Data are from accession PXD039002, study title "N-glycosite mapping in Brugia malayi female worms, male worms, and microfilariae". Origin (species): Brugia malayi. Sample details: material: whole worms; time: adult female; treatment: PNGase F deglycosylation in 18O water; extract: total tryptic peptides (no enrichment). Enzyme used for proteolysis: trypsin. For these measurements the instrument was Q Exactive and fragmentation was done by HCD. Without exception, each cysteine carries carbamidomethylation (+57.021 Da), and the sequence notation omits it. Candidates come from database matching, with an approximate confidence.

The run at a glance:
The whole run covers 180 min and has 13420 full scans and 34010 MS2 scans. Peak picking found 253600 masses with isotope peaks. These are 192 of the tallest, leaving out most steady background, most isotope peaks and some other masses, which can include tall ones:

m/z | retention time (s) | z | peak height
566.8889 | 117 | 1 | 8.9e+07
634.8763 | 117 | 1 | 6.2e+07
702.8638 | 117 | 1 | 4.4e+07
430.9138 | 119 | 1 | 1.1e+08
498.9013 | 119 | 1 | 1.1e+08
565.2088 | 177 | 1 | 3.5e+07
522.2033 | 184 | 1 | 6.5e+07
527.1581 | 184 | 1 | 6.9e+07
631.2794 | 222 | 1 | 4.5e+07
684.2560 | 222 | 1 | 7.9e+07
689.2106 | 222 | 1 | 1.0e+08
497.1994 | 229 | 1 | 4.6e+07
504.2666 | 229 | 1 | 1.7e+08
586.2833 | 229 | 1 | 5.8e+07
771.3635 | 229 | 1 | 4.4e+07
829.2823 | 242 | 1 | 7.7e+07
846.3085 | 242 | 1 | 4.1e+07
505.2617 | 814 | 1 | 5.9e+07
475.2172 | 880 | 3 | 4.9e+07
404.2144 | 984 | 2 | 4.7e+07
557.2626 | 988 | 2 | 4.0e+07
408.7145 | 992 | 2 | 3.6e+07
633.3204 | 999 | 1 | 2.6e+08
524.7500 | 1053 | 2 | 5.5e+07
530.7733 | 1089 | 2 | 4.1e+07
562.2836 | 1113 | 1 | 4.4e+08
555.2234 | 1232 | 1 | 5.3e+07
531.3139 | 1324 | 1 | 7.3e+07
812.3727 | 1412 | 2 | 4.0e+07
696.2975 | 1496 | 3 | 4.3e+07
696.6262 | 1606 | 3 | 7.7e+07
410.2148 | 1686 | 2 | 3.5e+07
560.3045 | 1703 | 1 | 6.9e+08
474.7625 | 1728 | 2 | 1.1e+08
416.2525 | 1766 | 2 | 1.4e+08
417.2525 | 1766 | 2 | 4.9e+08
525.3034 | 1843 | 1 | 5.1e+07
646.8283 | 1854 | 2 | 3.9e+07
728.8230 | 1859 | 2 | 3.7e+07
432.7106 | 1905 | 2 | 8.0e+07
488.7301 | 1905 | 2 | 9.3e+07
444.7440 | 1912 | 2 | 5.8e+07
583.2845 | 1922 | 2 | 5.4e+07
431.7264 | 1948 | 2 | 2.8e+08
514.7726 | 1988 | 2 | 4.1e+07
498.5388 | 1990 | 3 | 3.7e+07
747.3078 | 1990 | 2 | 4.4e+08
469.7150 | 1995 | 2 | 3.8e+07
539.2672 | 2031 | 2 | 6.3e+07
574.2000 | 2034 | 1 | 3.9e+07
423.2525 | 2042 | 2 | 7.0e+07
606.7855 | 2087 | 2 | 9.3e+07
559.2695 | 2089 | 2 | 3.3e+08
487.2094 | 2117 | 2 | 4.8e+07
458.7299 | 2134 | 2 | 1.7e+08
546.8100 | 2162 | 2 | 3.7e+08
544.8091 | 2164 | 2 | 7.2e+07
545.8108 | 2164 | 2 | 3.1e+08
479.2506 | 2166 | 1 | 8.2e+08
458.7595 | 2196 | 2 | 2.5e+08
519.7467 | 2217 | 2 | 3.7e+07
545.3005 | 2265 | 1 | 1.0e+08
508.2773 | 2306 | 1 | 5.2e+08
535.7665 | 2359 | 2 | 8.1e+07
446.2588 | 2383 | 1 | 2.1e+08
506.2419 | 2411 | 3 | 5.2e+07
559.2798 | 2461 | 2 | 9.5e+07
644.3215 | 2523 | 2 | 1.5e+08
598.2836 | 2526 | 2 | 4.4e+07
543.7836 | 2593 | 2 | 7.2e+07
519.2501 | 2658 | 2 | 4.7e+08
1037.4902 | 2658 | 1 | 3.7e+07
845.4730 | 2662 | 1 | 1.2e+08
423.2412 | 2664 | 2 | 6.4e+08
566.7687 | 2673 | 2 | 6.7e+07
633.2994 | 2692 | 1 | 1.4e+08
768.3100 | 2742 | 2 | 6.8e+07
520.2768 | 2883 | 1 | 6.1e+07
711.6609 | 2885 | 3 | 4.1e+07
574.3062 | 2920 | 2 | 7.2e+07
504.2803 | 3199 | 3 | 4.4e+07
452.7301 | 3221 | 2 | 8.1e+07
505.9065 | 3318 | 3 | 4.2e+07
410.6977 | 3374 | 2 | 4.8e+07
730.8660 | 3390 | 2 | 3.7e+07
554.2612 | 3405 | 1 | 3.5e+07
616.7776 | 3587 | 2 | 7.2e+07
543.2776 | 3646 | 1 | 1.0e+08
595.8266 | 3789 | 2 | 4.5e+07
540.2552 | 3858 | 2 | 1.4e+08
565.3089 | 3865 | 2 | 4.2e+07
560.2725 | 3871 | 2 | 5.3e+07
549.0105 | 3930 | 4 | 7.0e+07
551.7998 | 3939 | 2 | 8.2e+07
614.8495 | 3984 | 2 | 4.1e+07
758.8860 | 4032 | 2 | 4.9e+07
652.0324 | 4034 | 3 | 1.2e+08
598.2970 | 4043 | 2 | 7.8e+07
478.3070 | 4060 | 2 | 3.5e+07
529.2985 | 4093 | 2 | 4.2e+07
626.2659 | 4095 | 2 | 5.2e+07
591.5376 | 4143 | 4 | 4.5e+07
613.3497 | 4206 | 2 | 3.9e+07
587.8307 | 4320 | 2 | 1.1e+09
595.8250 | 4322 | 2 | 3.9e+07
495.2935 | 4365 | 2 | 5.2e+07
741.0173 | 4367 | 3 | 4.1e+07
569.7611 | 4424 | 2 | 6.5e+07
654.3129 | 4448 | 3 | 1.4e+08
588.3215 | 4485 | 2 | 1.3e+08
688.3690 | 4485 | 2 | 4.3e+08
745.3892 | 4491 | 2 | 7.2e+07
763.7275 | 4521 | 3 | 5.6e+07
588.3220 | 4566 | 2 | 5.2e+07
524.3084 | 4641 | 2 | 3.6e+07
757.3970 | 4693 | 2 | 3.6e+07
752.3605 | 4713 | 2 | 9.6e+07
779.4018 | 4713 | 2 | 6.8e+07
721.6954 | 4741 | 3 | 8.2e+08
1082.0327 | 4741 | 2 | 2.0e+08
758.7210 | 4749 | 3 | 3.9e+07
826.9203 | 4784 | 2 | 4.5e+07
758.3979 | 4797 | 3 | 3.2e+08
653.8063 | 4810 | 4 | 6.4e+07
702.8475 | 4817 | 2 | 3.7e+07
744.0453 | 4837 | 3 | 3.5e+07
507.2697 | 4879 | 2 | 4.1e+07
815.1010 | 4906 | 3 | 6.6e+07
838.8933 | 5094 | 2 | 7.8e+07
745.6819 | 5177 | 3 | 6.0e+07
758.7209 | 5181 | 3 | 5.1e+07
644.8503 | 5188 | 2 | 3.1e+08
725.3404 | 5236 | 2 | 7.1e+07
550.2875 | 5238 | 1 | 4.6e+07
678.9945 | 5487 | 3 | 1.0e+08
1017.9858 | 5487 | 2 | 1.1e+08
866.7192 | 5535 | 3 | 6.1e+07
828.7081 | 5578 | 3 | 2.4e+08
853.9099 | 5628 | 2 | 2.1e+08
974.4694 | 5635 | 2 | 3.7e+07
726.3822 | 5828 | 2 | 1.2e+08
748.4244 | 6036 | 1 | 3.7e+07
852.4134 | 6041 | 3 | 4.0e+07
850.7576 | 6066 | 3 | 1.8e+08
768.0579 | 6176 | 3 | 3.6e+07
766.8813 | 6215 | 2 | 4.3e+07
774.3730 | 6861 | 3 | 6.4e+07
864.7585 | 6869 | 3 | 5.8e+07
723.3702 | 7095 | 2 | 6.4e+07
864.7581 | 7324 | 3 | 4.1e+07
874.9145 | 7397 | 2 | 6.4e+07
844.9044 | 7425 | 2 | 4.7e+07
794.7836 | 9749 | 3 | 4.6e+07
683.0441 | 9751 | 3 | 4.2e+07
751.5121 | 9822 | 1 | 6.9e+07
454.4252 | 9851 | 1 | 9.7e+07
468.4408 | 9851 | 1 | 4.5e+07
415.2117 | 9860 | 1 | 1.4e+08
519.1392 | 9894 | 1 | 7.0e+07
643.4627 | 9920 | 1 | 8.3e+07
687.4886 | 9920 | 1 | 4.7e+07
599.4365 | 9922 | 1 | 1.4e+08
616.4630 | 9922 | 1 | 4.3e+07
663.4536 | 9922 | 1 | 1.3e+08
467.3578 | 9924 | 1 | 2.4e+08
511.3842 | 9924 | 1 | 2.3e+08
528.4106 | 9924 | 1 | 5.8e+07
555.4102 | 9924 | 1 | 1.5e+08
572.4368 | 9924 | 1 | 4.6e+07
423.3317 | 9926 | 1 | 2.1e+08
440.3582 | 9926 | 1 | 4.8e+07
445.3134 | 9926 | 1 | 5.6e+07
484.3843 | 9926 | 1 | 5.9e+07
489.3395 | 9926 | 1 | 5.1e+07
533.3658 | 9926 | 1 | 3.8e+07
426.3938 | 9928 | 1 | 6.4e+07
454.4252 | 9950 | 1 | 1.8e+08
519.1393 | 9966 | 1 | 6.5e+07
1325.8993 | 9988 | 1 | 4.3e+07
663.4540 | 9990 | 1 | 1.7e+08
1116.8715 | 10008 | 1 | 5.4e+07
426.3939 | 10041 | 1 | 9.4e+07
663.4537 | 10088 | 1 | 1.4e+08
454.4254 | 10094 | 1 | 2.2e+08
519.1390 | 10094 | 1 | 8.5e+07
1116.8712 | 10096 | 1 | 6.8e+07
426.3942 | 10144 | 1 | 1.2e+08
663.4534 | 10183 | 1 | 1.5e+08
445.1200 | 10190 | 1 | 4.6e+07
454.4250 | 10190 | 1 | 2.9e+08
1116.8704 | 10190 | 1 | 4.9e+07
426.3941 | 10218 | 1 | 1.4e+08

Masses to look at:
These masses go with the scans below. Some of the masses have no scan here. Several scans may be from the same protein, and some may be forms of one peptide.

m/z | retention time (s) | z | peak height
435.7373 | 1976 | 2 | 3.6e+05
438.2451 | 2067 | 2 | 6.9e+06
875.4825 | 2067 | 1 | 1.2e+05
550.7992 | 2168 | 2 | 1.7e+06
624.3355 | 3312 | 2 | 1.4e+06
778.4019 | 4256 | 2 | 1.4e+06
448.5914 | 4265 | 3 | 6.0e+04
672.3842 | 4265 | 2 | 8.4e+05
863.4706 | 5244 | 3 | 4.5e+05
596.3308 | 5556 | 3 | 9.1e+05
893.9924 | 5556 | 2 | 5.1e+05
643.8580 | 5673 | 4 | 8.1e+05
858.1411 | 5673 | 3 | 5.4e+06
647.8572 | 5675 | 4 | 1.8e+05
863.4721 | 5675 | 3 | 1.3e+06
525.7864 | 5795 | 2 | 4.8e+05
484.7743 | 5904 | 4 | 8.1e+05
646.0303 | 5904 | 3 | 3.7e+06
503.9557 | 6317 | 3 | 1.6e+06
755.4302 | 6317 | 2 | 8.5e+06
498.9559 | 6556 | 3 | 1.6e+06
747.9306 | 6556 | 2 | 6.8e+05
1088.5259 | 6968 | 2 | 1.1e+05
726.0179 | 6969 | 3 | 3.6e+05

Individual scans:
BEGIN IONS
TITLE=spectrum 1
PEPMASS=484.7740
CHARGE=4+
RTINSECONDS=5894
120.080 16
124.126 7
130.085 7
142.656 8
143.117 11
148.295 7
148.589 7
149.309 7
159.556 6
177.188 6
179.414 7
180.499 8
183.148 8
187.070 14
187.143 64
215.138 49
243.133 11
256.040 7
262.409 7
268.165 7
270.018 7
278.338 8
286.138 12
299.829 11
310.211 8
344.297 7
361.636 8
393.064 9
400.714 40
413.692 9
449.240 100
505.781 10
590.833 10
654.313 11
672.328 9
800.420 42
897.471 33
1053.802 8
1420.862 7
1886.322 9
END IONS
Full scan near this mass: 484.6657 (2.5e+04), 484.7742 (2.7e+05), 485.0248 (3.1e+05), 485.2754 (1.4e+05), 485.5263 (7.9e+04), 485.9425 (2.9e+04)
Labelled peaks: 130.085 y1-NH3; 187.070 DA internal; 187.143 a2; 215.138 b2; 243.133 LE internal; 286.138 DAV internal; 299.829 y8 3+; 310.211 b3-H2O; 400.714 y7 2+; 449.240 y8 2+; 505.781 y9 2+; 590.833 y11 2+; 654.313 PSRPTD internal; 800.420 y7; 897.471 y8
Candidates: {"TLLEALDAVIPPSRPTDK": "90%"}
Protein: Elongation factor 1-alpha (Bm5195, A0A1I9G191)

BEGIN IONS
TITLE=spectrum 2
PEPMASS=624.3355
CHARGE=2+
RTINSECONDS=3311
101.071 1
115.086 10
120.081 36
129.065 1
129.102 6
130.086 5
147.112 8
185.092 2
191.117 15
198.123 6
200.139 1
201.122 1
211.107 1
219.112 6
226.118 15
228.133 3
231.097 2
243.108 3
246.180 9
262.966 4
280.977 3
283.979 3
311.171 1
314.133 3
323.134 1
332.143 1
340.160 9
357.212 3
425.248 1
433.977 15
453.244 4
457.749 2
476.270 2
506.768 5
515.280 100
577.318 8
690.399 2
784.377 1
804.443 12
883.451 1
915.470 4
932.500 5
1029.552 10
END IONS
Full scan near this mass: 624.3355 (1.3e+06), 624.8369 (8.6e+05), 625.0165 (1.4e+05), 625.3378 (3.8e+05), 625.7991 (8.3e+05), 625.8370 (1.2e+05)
Labelled peaks: 101.071 immonium Q; 120.081 immonium F; 129.102 y1-H2O; 130.086 y1-NH3; 147.112 y1; 191.117 a2; 198.123 PQ-CO internal; 200.139 NI-CO internal; 219.112 b2; 226.118 PQ internal; 228.133 NI internal; 231.097 TE internal; 243.108 QN internal; 246.180 y2; 314.133 TTE-H2O internal; 332.143 TTE internal; 340.160 PQN internal; 357.212 y3-H2O; 453.244 PQNI internal; 457.749 y8-H2O 2+; 476.270 y4; 506.768 y9-NH3 2+; 515.280 y9 2+; 577.318 y5; 690.399 y6; 804.443 y7; 915.470 y8-NH3; 932.500 y8; 1029.552 y9
Candidates: {"FAPQNITTEVK": "50%", "FAPQNLTTEVK": "50%"}
Mass alone cannot separate the I and L versions.
Protein: Elongation factor 1-alpha (Bm5195, A0A1I9G191)

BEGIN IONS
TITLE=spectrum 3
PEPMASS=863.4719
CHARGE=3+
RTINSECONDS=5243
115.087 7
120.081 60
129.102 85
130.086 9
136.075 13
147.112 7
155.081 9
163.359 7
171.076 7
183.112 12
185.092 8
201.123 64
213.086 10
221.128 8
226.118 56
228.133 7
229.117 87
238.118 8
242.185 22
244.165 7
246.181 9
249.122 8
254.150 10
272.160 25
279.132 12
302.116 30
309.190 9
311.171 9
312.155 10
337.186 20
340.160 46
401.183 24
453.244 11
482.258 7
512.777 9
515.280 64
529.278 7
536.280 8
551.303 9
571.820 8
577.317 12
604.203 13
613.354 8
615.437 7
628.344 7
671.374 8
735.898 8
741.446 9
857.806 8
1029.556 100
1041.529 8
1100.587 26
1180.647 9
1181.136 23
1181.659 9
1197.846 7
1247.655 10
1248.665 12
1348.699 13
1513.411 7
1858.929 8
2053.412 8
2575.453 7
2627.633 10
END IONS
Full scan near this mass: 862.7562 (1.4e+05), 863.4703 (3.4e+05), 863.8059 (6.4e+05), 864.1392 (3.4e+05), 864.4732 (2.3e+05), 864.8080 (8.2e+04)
Labelled peaks: 120.081 immonium F; 129.102 y1-H2O; 130.086 y1-NH3; 147.112 y1; 155.081 PG internal; 201.123 a2; 221.128 TF-CO internal; 226.118 PQ internal; 228.133 NI internal; 229.117 b2; 242.185 LK internal; 246.181 y2; 249.122 TF internal; 254.150 TGI-H2O internal; 272.160 TGI internal; 302.116 PGM(+15.99) internal; 312.155 b3-H2O; 337.186 y6-NH3 2+; 340.160 PQN internal; 401.183 PGM(+15.99)V internal; 453.244 PQNI internal; 482.258 b5-H2O; 512.777 b10-H2O 2+; 515.280 y9 2+; 577.317 y5; 613.354 b6; 671.374 b13 2+; 735.898 b14-H2O 2+; 741.446 b7; 1029.556 y9; 1100.587 y10; 1180.647 y22 2+; 1247.655 y11; 1248.665 y11 13C; 1348.699 y12
Candidates: {"VETGILKPGM(+15.99)VVTFAPQNITTEVK": "85%"}
Protein: Elongation factor 1-alpha (Bm5195, A0A1I9G191)

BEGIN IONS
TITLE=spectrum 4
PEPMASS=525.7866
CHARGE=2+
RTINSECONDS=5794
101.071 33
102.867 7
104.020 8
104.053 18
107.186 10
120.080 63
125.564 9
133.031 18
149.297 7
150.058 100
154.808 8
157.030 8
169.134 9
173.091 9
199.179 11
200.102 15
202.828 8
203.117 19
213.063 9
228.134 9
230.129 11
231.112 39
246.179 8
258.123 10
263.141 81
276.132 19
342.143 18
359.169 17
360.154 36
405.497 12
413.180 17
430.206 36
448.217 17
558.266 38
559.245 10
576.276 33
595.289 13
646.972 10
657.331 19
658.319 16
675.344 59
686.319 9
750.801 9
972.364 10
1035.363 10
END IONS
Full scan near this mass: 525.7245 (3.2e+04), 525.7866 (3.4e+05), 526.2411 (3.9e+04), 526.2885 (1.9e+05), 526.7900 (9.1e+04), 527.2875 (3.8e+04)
Labelled peaks: 101.071 a1; 104.053 immonium M; 120.080 immonium F; 150.058 y1; 173.091 TA internal; 200.102 AQ internal; 228.134 QV internal; 258.123 b2-H2O; 263.141 y2; 276.132 b2; 359.169 b3-H2O; 360.154 b3-NH3; 430.206 b4-H2O; 448.217 b4; 558.266 b5-H2O; 559.245 b5-NH3; 576.276 b5; 657.331 b6-H2O; 658.319 b6-NH3; 675.344 b6
Candidates: {"QFTAQVIIM": "99%"}
Protein: Elongation factor 1-alpha (Bm5195, A0A1I9G191)

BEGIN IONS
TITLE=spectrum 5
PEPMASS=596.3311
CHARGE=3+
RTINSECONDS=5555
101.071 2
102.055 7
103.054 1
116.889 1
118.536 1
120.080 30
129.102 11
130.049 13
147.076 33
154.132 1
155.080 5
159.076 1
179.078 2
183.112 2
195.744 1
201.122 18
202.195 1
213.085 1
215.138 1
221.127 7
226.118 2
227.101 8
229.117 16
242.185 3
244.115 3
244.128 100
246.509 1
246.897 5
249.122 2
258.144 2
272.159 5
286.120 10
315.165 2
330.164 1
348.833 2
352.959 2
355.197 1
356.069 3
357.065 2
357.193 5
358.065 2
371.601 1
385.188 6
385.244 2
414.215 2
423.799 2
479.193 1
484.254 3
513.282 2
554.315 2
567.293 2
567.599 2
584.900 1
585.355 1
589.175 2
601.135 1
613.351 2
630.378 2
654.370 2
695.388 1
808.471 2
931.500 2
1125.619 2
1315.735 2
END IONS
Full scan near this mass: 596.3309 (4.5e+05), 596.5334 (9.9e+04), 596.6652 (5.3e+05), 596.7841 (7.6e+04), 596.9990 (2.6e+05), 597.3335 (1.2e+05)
Labelled peaks: 101.071 immonium Q; 102.055 immonium E; 120.080 immonium F; 130.049 y1-NH3; 147.076 y1; 155.080 PG internal; 159.076 TG internal; 201.122 a2; 221.127 TF-CO internal; 226.118 y2-H2O; 227.101 y2-NH3; 229.117 b2; 242.185 LK internal; 244.128 y2; 249.122 TF internal; 272.159 TGI internal; 286.120 PGM internal; 315.165 y3; 330.164 b3; 385.188 PGMV internal; 385.244 TGIL internal; 414.215 KPGM internal; 484.254 PGMVV internal; 554.315 b11-H2O 2+; 585.355 a6; 613.351 b6; 654.370 b13-H2O 2+; 1125.619 b11
Candidates: {"VETGILKPGMVVTFAPQ": "90%"}
Protein: Elongation factor 1-alpha (Bm5195, A0A1I9G191)

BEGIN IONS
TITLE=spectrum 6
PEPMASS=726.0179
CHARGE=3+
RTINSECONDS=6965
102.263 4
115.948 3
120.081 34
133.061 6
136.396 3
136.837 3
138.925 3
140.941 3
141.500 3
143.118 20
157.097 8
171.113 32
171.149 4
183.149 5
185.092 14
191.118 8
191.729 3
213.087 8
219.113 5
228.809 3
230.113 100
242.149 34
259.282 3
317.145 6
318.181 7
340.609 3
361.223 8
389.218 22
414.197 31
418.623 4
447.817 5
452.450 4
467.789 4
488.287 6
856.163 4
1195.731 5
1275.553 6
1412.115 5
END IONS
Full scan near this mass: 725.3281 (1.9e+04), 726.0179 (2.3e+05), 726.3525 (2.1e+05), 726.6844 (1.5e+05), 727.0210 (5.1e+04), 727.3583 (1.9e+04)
Labelled peaks: 120.081 immonium F; 133.061 y1; 143.118 a2; 157.097 PS-CO internal; 171.113 b2; 185.092 PS internal; 191.118 AF-CO internal; 213.087 y2-NH3; 219.113 AF internal; 230.113 y2; 242.149 b3; 317.145 y3; 318.181 VAF internal; 361.223 a4; 389.218 b4; 414.197 y4; 488.287 b5
Candidates: {"AVAFVPISGFNGDNMLEPSPN": "90%"}
Protein: Elongation factor 1-alpha (Bm5195, A0A1I9G191)

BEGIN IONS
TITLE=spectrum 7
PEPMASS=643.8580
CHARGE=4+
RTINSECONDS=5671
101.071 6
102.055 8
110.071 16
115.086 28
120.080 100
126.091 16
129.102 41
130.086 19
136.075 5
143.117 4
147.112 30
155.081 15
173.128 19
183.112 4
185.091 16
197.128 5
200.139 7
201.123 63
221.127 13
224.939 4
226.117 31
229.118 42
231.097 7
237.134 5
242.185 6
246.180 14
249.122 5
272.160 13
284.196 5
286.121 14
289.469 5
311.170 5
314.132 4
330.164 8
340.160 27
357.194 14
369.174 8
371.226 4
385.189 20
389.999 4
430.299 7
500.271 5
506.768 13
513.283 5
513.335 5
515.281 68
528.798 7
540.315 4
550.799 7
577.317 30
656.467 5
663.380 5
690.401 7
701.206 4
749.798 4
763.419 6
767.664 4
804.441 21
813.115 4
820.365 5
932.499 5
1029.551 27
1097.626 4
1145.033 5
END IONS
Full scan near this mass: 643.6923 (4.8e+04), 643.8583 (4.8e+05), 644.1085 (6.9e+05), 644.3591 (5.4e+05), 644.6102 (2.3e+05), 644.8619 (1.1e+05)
Compared with scan 3, the neutral mass is about 15.99 Da lighter. The peaks in common include that scan's b2, y1, y2, y5, y9 and y9 2+. Shifted by that mass, divided by the ion's charge: scan 3's b13 2+ to 663.380.
Labelled peaks: 101.071 immonium Q; 102.055 immonium E; 120.080 immonium F; 129.102 y1-H2O; 130.086 y1-NH3; 147.112 y1; 155.081 PG internal; 201.123 a2; 221.127 TF-CO internal; 226.117 PQ internal; 229.118 b2; 231.097 ET internal; 242.185 LK internal; 246.180 y2; 249.122 TF internal; 272.160 TGI internal; 284.196 GIL internal; 286.121 PGM internal; 330.164 b3; 340.160 PQN internal; 369.174 b4-H2O; 371.226 b7 2+; 385.189 PGMV internal; 500.271 b5; 506.768 y9-NH3 2+; 515.281 y9 2+; 550.799 y10 2+; 577.317 y5; 663.380 b13 2+; 690.401 y6; 763.419 b15-H2O 2+; 804.441 y7; 932.499 y8; 1029.551 y9
Candidates: {"VETGILKPGMVVTFAPQNITTEVK": "99%"}
Protein: Elongation factor 1-alpha (Bm5195, A0A1I9G191)

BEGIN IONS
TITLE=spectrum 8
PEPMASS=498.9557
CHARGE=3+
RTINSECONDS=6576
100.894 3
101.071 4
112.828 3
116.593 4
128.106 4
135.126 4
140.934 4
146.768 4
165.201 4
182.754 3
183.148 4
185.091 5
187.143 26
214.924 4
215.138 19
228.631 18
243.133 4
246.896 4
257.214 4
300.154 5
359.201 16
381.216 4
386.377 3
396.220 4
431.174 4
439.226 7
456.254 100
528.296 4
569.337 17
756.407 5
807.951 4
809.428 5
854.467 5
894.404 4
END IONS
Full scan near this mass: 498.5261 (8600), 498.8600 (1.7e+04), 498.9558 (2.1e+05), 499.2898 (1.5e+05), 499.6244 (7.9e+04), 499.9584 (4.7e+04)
Against scan 1, this peptide measures about 441.22 Da lighter. Shared peaks include scan 1's b2. Moved by the same mass, divided by the ion's charge: that scan's y7 to 359.201 (y3 here), y8 to 456.254 (y4 here), y8 2+ to 228.631 (y4 2+ here).
Labelled peaks: 185.091 PS internal; 187.143 a2; 215.138 b2; 228.631 y4 2+; 243.133 LE internal; 300.154 ALD internal; 359.201 y3; 439.226 y4-NH3; 456.254 y4; 528.296 b5; 569.337 y5; 756.407 b7; 809.428 b8-H2O; 854.467 y8
Candidates: {"TLLEALDAVIPPSR": "99%"}
Protein: Elongation factor 1-alpha (Bm5195, A0A1I9G191)

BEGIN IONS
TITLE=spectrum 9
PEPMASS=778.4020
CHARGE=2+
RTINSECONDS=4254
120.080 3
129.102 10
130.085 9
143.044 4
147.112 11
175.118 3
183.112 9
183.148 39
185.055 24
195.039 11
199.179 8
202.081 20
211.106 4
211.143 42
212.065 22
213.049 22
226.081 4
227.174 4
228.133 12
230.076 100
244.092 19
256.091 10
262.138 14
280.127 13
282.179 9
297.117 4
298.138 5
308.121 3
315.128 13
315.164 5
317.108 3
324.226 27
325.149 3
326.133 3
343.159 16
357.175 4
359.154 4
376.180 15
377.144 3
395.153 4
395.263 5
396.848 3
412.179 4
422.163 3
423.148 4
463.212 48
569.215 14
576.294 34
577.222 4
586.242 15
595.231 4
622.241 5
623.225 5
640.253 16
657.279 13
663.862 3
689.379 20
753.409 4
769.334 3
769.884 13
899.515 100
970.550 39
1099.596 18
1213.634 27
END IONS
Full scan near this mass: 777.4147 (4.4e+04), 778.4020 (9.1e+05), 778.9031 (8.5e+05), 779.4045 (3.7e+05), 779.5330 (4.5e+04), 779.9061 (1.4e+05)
Labelled peaks: 129.102 y1-H2O; 130.085 y1-NH3; 147.112 y1; 183.148 PI-CO internal; 199.179 II-CO internal; 202.081 a2; 211.143 PI internal; 212.065 b2-H2O; 213.049 b2-NH3; 226.081 NE-H2O internal; 227.174 II internal; 228.133 NL internal; 230.076 b2; 244.092 NE internal; 262.138 y2; 280.127 EAP-H2O internal; 282.179 API internal; 297.117 NEA-H2O internal; 298.138 EAP internal; 315.128 NEA internal; 315.164 a3; 317.108 SND internal; 324.226 PII internal; 325.149 b3-H2O; 326.133 b3-NH3; 343.159 b3; 357.175 LNE internal; 359.154 y3-NH3; 376.180 y3; 395.263 APII internal; 412.179 NEAP internal; 463.212 y4; 569.215 b5-NH3; 576.294 y5; 586.242 b5; 640.253 b6-NH3; 657.279 b6; 663.862 y12 2+; 689.379 y6; 769.884 precursor-NH3 2+; 899.515 y8; 970.550 y9; 1099.596 y10; 1213.634 y11
Candidates: {"DNLNEAPIILSNDK": "99%"}
Protein: Bm8038 (Bm8038, A0A1I9GDZ8)

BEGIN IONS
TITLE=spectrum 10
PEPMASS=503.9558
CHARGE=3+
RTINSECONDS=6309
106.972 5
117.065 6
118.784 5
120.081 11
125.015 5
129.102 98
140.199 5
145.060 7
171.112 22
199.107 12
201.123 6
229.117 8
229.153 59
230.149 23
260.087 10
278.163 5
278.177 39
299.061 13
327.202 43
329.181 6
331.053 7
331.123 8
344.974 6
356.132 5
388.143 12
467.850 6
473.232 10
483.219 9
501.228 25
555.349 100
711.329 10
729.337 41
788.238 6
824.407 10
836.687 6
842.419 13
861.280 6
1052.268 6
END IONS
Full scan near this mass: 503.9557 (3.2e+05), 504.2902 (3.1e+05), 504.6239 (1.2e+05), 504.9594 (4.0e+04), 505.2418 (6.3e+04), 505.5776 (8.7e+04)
Labelled peaks: 117.065 a2; 145.060 b2; 171.112 GI internal; 199.107 PT internal; 201.123 ID-CO internal; 229.117 ID internal; 229.153 y2; 230.149 TK internal; 260.087 b3; 278.177 y5 2+; 327.202 PTK internal; 331.123 b4; 388.143 b5; 473.232 a6; 483.219 b6-H2O; 501.228 b6; 555.349 y5; 711.329 b8-H2O; 729.337 b8; 824.407 b9-H2O; 842.419 b9
Candidates: {"SGDAGIIDLIPTKPL": "99%"}
Protein: Elongation factor 1-alpha (Bm5195, A0A1I9G191)

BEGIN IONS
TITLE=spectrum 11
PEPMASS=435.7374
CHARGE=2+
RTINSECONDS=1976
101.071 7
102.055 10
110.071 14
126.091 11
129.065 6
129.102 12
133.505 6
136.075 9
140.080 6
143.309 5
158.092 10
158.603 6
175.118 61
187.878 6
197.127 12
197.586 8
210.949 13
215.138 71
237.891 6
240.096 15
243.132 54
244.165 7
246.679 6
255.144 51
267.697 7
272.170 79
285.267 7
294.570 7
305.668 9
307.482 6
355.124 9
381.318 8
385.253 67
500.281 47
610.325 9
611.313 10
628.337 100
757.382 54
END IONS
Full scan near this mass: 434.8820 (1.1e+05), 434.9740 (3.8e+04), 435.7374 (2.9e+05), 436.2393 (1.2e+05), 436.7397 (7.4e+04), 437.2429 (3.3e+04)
Labelled peaks: 101.071 immonium Q; 102.055 immonium E; 158.092 y1-NH3; 175.118 y1; 215.138 a2; 243.132 b2; 255.144 y2-NH3; 272.170 y2; 305.668 y5-H2O 2+; 385.253 y3; 500.281 y4; 610.325 y5-H2O; 611.313 y5-NH3; 628.337 y5; 757.382 y6
Candidates: {"IEQDIPR": "99%"}
Protein: histidine--tRNA ligase (Bma-hars-1, A0A0I9N5H6)

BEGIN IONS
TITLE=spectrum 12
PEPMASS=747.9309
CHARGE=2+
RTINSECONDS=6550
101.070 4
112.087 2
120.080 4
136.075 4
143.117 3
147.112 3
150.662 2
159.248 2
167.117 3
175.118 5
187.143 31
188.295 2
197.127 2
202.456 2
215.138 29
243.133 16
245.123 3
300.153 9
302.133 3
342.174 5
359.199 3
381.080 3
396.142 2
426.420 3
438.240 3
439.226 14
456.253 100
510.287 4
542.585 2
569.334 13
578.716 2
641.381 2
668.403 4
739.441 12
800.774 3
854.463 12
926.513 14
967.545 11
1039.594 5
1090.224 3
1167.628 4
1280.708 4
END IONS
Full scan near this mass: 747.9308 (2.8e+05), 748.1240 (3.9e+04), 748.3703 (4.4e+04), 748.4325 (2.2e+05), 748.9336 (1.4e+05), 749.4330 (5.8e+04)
The same neutral mass as scan 8, in a different charge state and at about the same time. Recurring here: scan 8's b2, y3, y4, y5 and y8.
Labelled peaks: 112.087 immonium R-NH3; 175.118 y1; 187.143 a2; 197.127 b2-H2O; 215.138 b2; 243.133 LE internal; 245.123 y2-NH3; 300.153 ALD internal; 342.174 y3-NH3; 359.199 y3; 438.240 y4-H2O; 439.226 y4-NH3; 456.253 y4; 510.287 b5-H2O; 569.334 y5; 641.381 b6; 668.403 y6; 739.441 y7; 854.463 y8; 926.513 b9; 967.545 y9; 1039.594 b10; 1167.628 y11; 1280.708 y12
Candidates: {"TLLEALDAVIPPSR": "99%"}
Protein: Elongation factor 1-alpha (Bm5195, A0A1I9G191)

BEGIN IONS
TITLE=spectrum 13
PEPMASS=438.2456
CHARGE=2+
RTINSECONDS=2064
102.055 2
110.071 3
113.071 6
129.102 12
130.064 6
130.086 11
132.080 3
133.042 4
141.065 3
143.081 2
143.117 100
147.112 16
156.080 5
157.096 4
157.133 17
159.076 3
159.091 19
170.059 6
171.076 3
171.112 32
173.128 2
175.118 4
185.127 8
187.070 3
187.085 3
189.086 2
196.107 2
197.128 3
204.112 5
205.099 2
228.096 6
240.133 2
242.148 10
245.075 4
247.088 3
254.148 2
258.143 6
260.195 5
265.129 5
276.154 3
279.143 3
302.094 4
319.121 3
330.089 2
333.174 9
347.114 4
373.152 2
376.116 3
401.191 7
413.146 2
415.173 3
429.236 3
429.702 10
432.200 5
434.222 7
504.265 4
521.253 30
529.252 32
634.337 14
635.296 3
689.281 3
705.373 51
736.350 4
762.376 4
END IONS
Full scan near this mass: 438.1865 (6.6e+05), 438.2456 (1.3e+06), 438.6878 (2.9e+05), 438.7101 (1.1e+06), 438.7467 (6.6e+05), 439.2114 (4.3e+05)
Labelled peaks: 102.055 immonium E; 129.102 y1-H2O; 130.086 y1-NH3; 141.065 TG-H2O internal; 143.117 a2; 147.112 y1; 157.133 IA-CO internal; 159.076 TG internal; 171.076 ST-H2O internal; 171.112 b2; 185.127 IA internal; 187.070 GE internal; 189.086 ST internal; 242.148 b3; 258.143 y2-H2O; 276.154 y2; 333.174 y3; 429.236 precursor-H2O 2+; 434.222 y4; 521.253 y5; 634.337 y6; 705.373 y7
Candidates: {"GIAISTGEK": "99%"}
Protein: Bm11095 (Bm11095, A0A0K0IQL5)

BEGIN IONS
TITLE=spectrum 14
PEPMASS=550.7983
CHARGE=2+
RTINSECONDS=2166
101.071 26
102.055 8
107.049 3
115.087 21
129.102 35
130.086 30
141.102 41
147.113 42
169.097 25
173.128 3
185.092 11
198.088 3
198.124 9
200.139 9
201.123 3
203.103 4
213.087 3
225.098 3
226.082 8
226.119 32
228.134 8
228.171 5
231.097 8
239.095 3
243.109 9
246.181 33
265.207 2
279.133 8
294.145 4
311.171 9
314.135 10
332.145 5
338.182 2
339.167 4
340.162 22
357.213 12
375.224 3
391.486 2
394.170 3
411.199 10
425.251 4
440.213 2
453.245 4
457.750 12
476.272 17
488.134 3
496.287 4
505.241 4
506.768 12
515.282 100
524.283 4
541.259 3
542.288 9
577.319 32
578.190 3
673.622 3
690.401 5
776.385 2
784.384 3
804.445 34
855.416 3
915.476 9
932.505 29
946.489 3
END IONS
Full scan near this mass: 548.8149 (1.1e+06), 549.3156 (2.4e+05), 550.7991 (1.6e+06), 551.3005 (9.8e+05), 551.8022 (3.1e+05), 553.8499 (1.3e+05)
Labelled peaks: 101.071 immonium Q; 102.055 immonium E; 129.102 y1-H2O; 130.086 y1-NH3; 141.102 a2; 147.113 y1; 169.097 b2; 185.092 TT-H2O internal; 198.124 PQ-CO internal; 200.139 NI-CO internal; 203.103 TT internal; 213.087 TE-H2O internal; 226.119 PQ internal; 228.134 NI internal; 228.171 y2-H2O; 231.097 TE internal; 243.109 QN internal; 246.181 y2; 314.135 TTE-H2O internal; 332.145 TTE internal; 340.162 PQN internal; 357.213 y3-H2O; 375.224 y3; 394.170 b4-NH3; 411.199 b4; 453.245 PQNI internal; 457.750 y8-H2O 2+; 476.272 y4; 496.287 a5; 506.768 y9-NH3 2+; 515.282 y9 2+; 524.283 b5; 542.288 precursor-NH3 2+; 577.319 y5; 690.401 y6; 804.445 y7; 855.416 b8; 915.476 y8-NH3; 932.505 y8
Candidates: {"APQNITTEVK": "50%", "APQNLTTEVK": "50%"}
Mass alone cannot separate the I and L versions.
Protein: Elongation factor 1-alpha (Bm5195, A0A1I9G191)

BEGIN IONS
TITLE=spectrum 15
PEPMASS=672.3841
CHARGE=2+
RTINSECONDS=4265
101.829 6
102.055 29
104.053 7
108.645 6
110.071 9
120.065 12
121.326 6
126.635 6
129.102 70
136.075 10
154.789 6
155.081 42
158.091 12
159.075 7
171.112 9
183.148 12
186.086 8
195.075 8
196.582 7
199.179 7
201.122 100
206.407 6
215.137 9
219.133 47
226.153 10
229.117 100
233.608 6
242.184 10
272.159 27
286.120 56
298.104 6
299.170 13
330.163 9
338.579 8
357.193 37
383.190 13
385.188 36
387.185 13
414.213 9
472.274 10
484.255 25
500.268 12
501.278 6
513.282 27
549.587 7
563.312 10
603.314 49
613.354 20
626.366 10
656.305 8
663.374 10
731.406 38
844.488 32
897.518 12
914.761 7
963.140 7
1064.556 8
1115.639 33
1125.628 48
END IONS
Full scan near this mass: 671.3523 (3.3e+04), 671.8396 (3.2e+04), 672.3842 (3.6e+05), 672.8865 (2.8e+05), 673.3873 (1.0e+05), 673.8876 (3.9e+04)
Compared with scan 5, this peptide measures about 443.22 Da lighter. Recurring here: scan 5's b2, b3, b6 and b11.
Labelled peaks: 102.055 y1-H2O; 104.053 immonium M; 120.065 y1; 155.081 PG internal; 159.075 TG internal; 171.112 GI internal; 201.122 a2; 219.133 y2; 226.153 KP internal; 229.117 b2; 242.184 LK internal; 272.159 TGI internal; 286.120 PGM internal; 330.163 b3; 385.188 PGMV internal; 387.185 b4; 414.213 KPGM internal; 472.274 a5; 484.255 PGMVV internal; 500.268 b5; 563.312 b11 2+; 603.314 y6; 613.354 b6; 663.374 precursor-H2O 2+; 731.406 y7; 844.488 y8; 1115.639 y11; 1125.628 b11
Candidates: {"VETGILKPGMVVT": "99%"}
Protein: Elongation factor 1-alpha (Bm5195, A0A1I9G191)

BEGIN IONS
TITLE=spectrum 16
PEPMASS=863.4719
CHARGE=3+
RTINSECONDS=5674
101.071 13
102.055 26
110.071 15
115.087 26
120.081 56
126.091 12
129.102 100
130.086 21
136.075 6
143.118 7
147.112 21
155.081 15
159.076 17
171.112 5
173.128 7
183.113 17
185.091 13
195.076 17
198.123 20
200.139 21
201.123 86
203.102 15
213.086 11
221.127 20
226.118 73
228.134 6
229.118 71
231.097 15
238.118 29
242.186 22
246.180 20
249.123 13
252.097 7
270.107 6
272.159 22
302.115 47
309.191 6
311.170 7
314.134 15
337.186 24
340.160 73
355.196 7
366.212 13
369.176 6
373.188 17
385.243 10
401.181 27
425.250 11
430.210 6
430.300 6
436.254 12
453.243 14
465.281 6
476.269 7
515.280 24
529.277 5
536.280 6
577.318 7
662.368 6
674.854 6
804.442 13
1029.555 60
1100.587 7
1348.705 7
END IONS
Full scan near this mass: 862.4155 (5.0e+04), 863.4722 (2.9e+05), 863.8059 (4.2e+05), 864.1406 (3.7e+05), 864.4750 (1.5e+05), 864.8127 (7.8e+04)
Same precursor as scan 3, but 7 min later. Recurring here: that scan's b2, y1, y2, y5, y9, y9 2+, y10 and y12.
Labelled peaks: 101.071 immonium Q; 102.055 immonium E; 120.081 immonium F; 129.102 y1-H2O; 130.086 y1-NH3; 147.112 y1; 201.123 a2; 229.118 b2; 246.180 y2; 272.159 TGI internal; 302.115 PGM(+15.99) internal; 340.160 PQN internal; 369.176 b4-H2O; 385.243 TGIL internal; 401.181 PGM(+15.99)V internal; 430.210 KPGM(+15.99) internal; 453.243 PQNI internal; 476.269 y4; 515.280 y9 2+; 577.318 y5; 662.368 b13-H2O 2+; 674.854 y12 2+; 804.442 y7; 1029.555 y9; 1100.587 y10; 1348.705 y12
Candidates: {"VETGILKPGM(+15.99)VVTFAPQNITTEVK": "85%"}
Protein: Elongation factor 1-alpha (Bm5195, A0A1I9G191)

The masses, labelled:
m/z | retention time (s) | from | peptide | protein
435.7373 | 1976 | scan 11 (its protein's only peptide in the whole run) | IEQDIPR | Bma-hars-1 (rests on one peptide)
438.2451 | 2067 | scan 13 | GIAISTGEK | Bm11095 (A0A0K0IQL5)
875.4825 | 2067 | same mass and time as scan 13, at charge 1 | GIAISTGEK | Bm11095 (A0A0K0IQL5)
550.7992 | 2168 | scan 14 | APQNITTEVK (I or L uncertain) | Elongation factor 1-alpha (A0A1I9G191)
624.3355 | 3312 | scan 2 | FAPQNITTEVK (I or L uncertain) | Elongation factor 1-alpha (A0A1I9G191)
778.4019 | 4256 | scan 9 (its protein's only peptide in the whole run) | DNLNEAPIILSNDK | Bm8038 (A0A1I9GDZ8) (rests on one peptide)
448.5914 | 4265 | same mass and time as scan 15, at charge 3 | VETGILKPGMVVT | Elongation factor 1-alpha (A0A1I9G191)
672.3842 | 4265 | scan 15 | VETGILKPGMVVT | Elongation factor 1-alpha (A0A1I9G191)
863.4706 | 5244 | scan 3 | VETGILKPGM(+15.99)VVTFAPQNITTEVK | Elongation factor 1-alpha (A0A1I9G191)
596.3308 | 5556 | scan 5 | VETGILKPGMVVTFAPQ | Elongation factor 1-alpha (A0A1I9G191)
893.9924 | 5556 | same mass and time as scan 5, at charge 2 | VETGILKPGMVVTFAPQ | Elongation factor 1-alpha (A0A1I9G191)
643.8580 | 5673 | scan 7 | VETGILKPGMVVTFAPQNITTEVK | Elongation factor 1-alpha (A0A1I9G191)
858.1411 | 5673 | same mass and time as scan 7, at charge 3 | VETGILKPGMVVTFAPQNITTEVK | Elongation factor 1-alpha (A0A1I9G191)
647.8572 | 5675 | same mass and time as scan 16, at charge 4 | VETGILKPGM(+15.99)VVTFAPQNITTEVK | Elongation factor 1-alpha (A0A1I9G191)
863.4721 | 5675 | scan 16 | VETGILKPGM(+15.99)VVTFAPQNITTEVK | Elongation factor 1-alpha (A0A1I9G191)
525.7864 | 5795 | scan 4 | QFTAQVIIM | Elongation factor 1-alpha (A0A1I9G191)
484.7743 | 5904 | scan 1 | TLLEALDAVIPPSRPTDK | Elongation factor 1-alpha (A0A1I9G191)
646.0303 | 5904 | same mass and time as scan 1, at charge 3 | TLLEALDAVIPPSRPTDK | Elongation factor 1-alpha (A0A1I9G191)
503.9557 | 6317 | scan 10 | SGDAGIIDLIPTKPL | Elongation factor 1-alpha (A0A1I9G191)
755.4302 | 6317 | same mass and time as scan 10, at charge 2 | SGDAGIIDLIPTKPL | Elongation factor 1-alpha (A0A1I9G191)
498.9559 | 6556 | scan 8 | TLLEALDAVIPPSR | Elongation factor 1-alpha (A0A1I9G191)
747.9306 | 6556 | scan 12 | TLLEALDAVIPPSR | Elongation factor 1-alpha (A0A1I9G191)
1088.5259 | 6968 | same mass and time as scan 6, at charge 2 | AVAFVPISGFNGDNMLEPSPN | Elongation factor 1-alpha (A0A1I9G191)
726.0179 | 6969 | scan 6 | AVAFVPISGFNGDNMLEPSPN | Elongation factor 1-alpha (A0A1I9G191)

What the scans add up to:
- Scans 1, 2, 3, 4, 5, 6, 7, 8, 10, 12, 14, 15 and 16: 10 peptides of Elongation factor 1-alpha (Bm5195, A0A1I9G191). These scans cover residues 187-207, 227-244, 267-290, 339-347 and 396-410 of its 467 residues.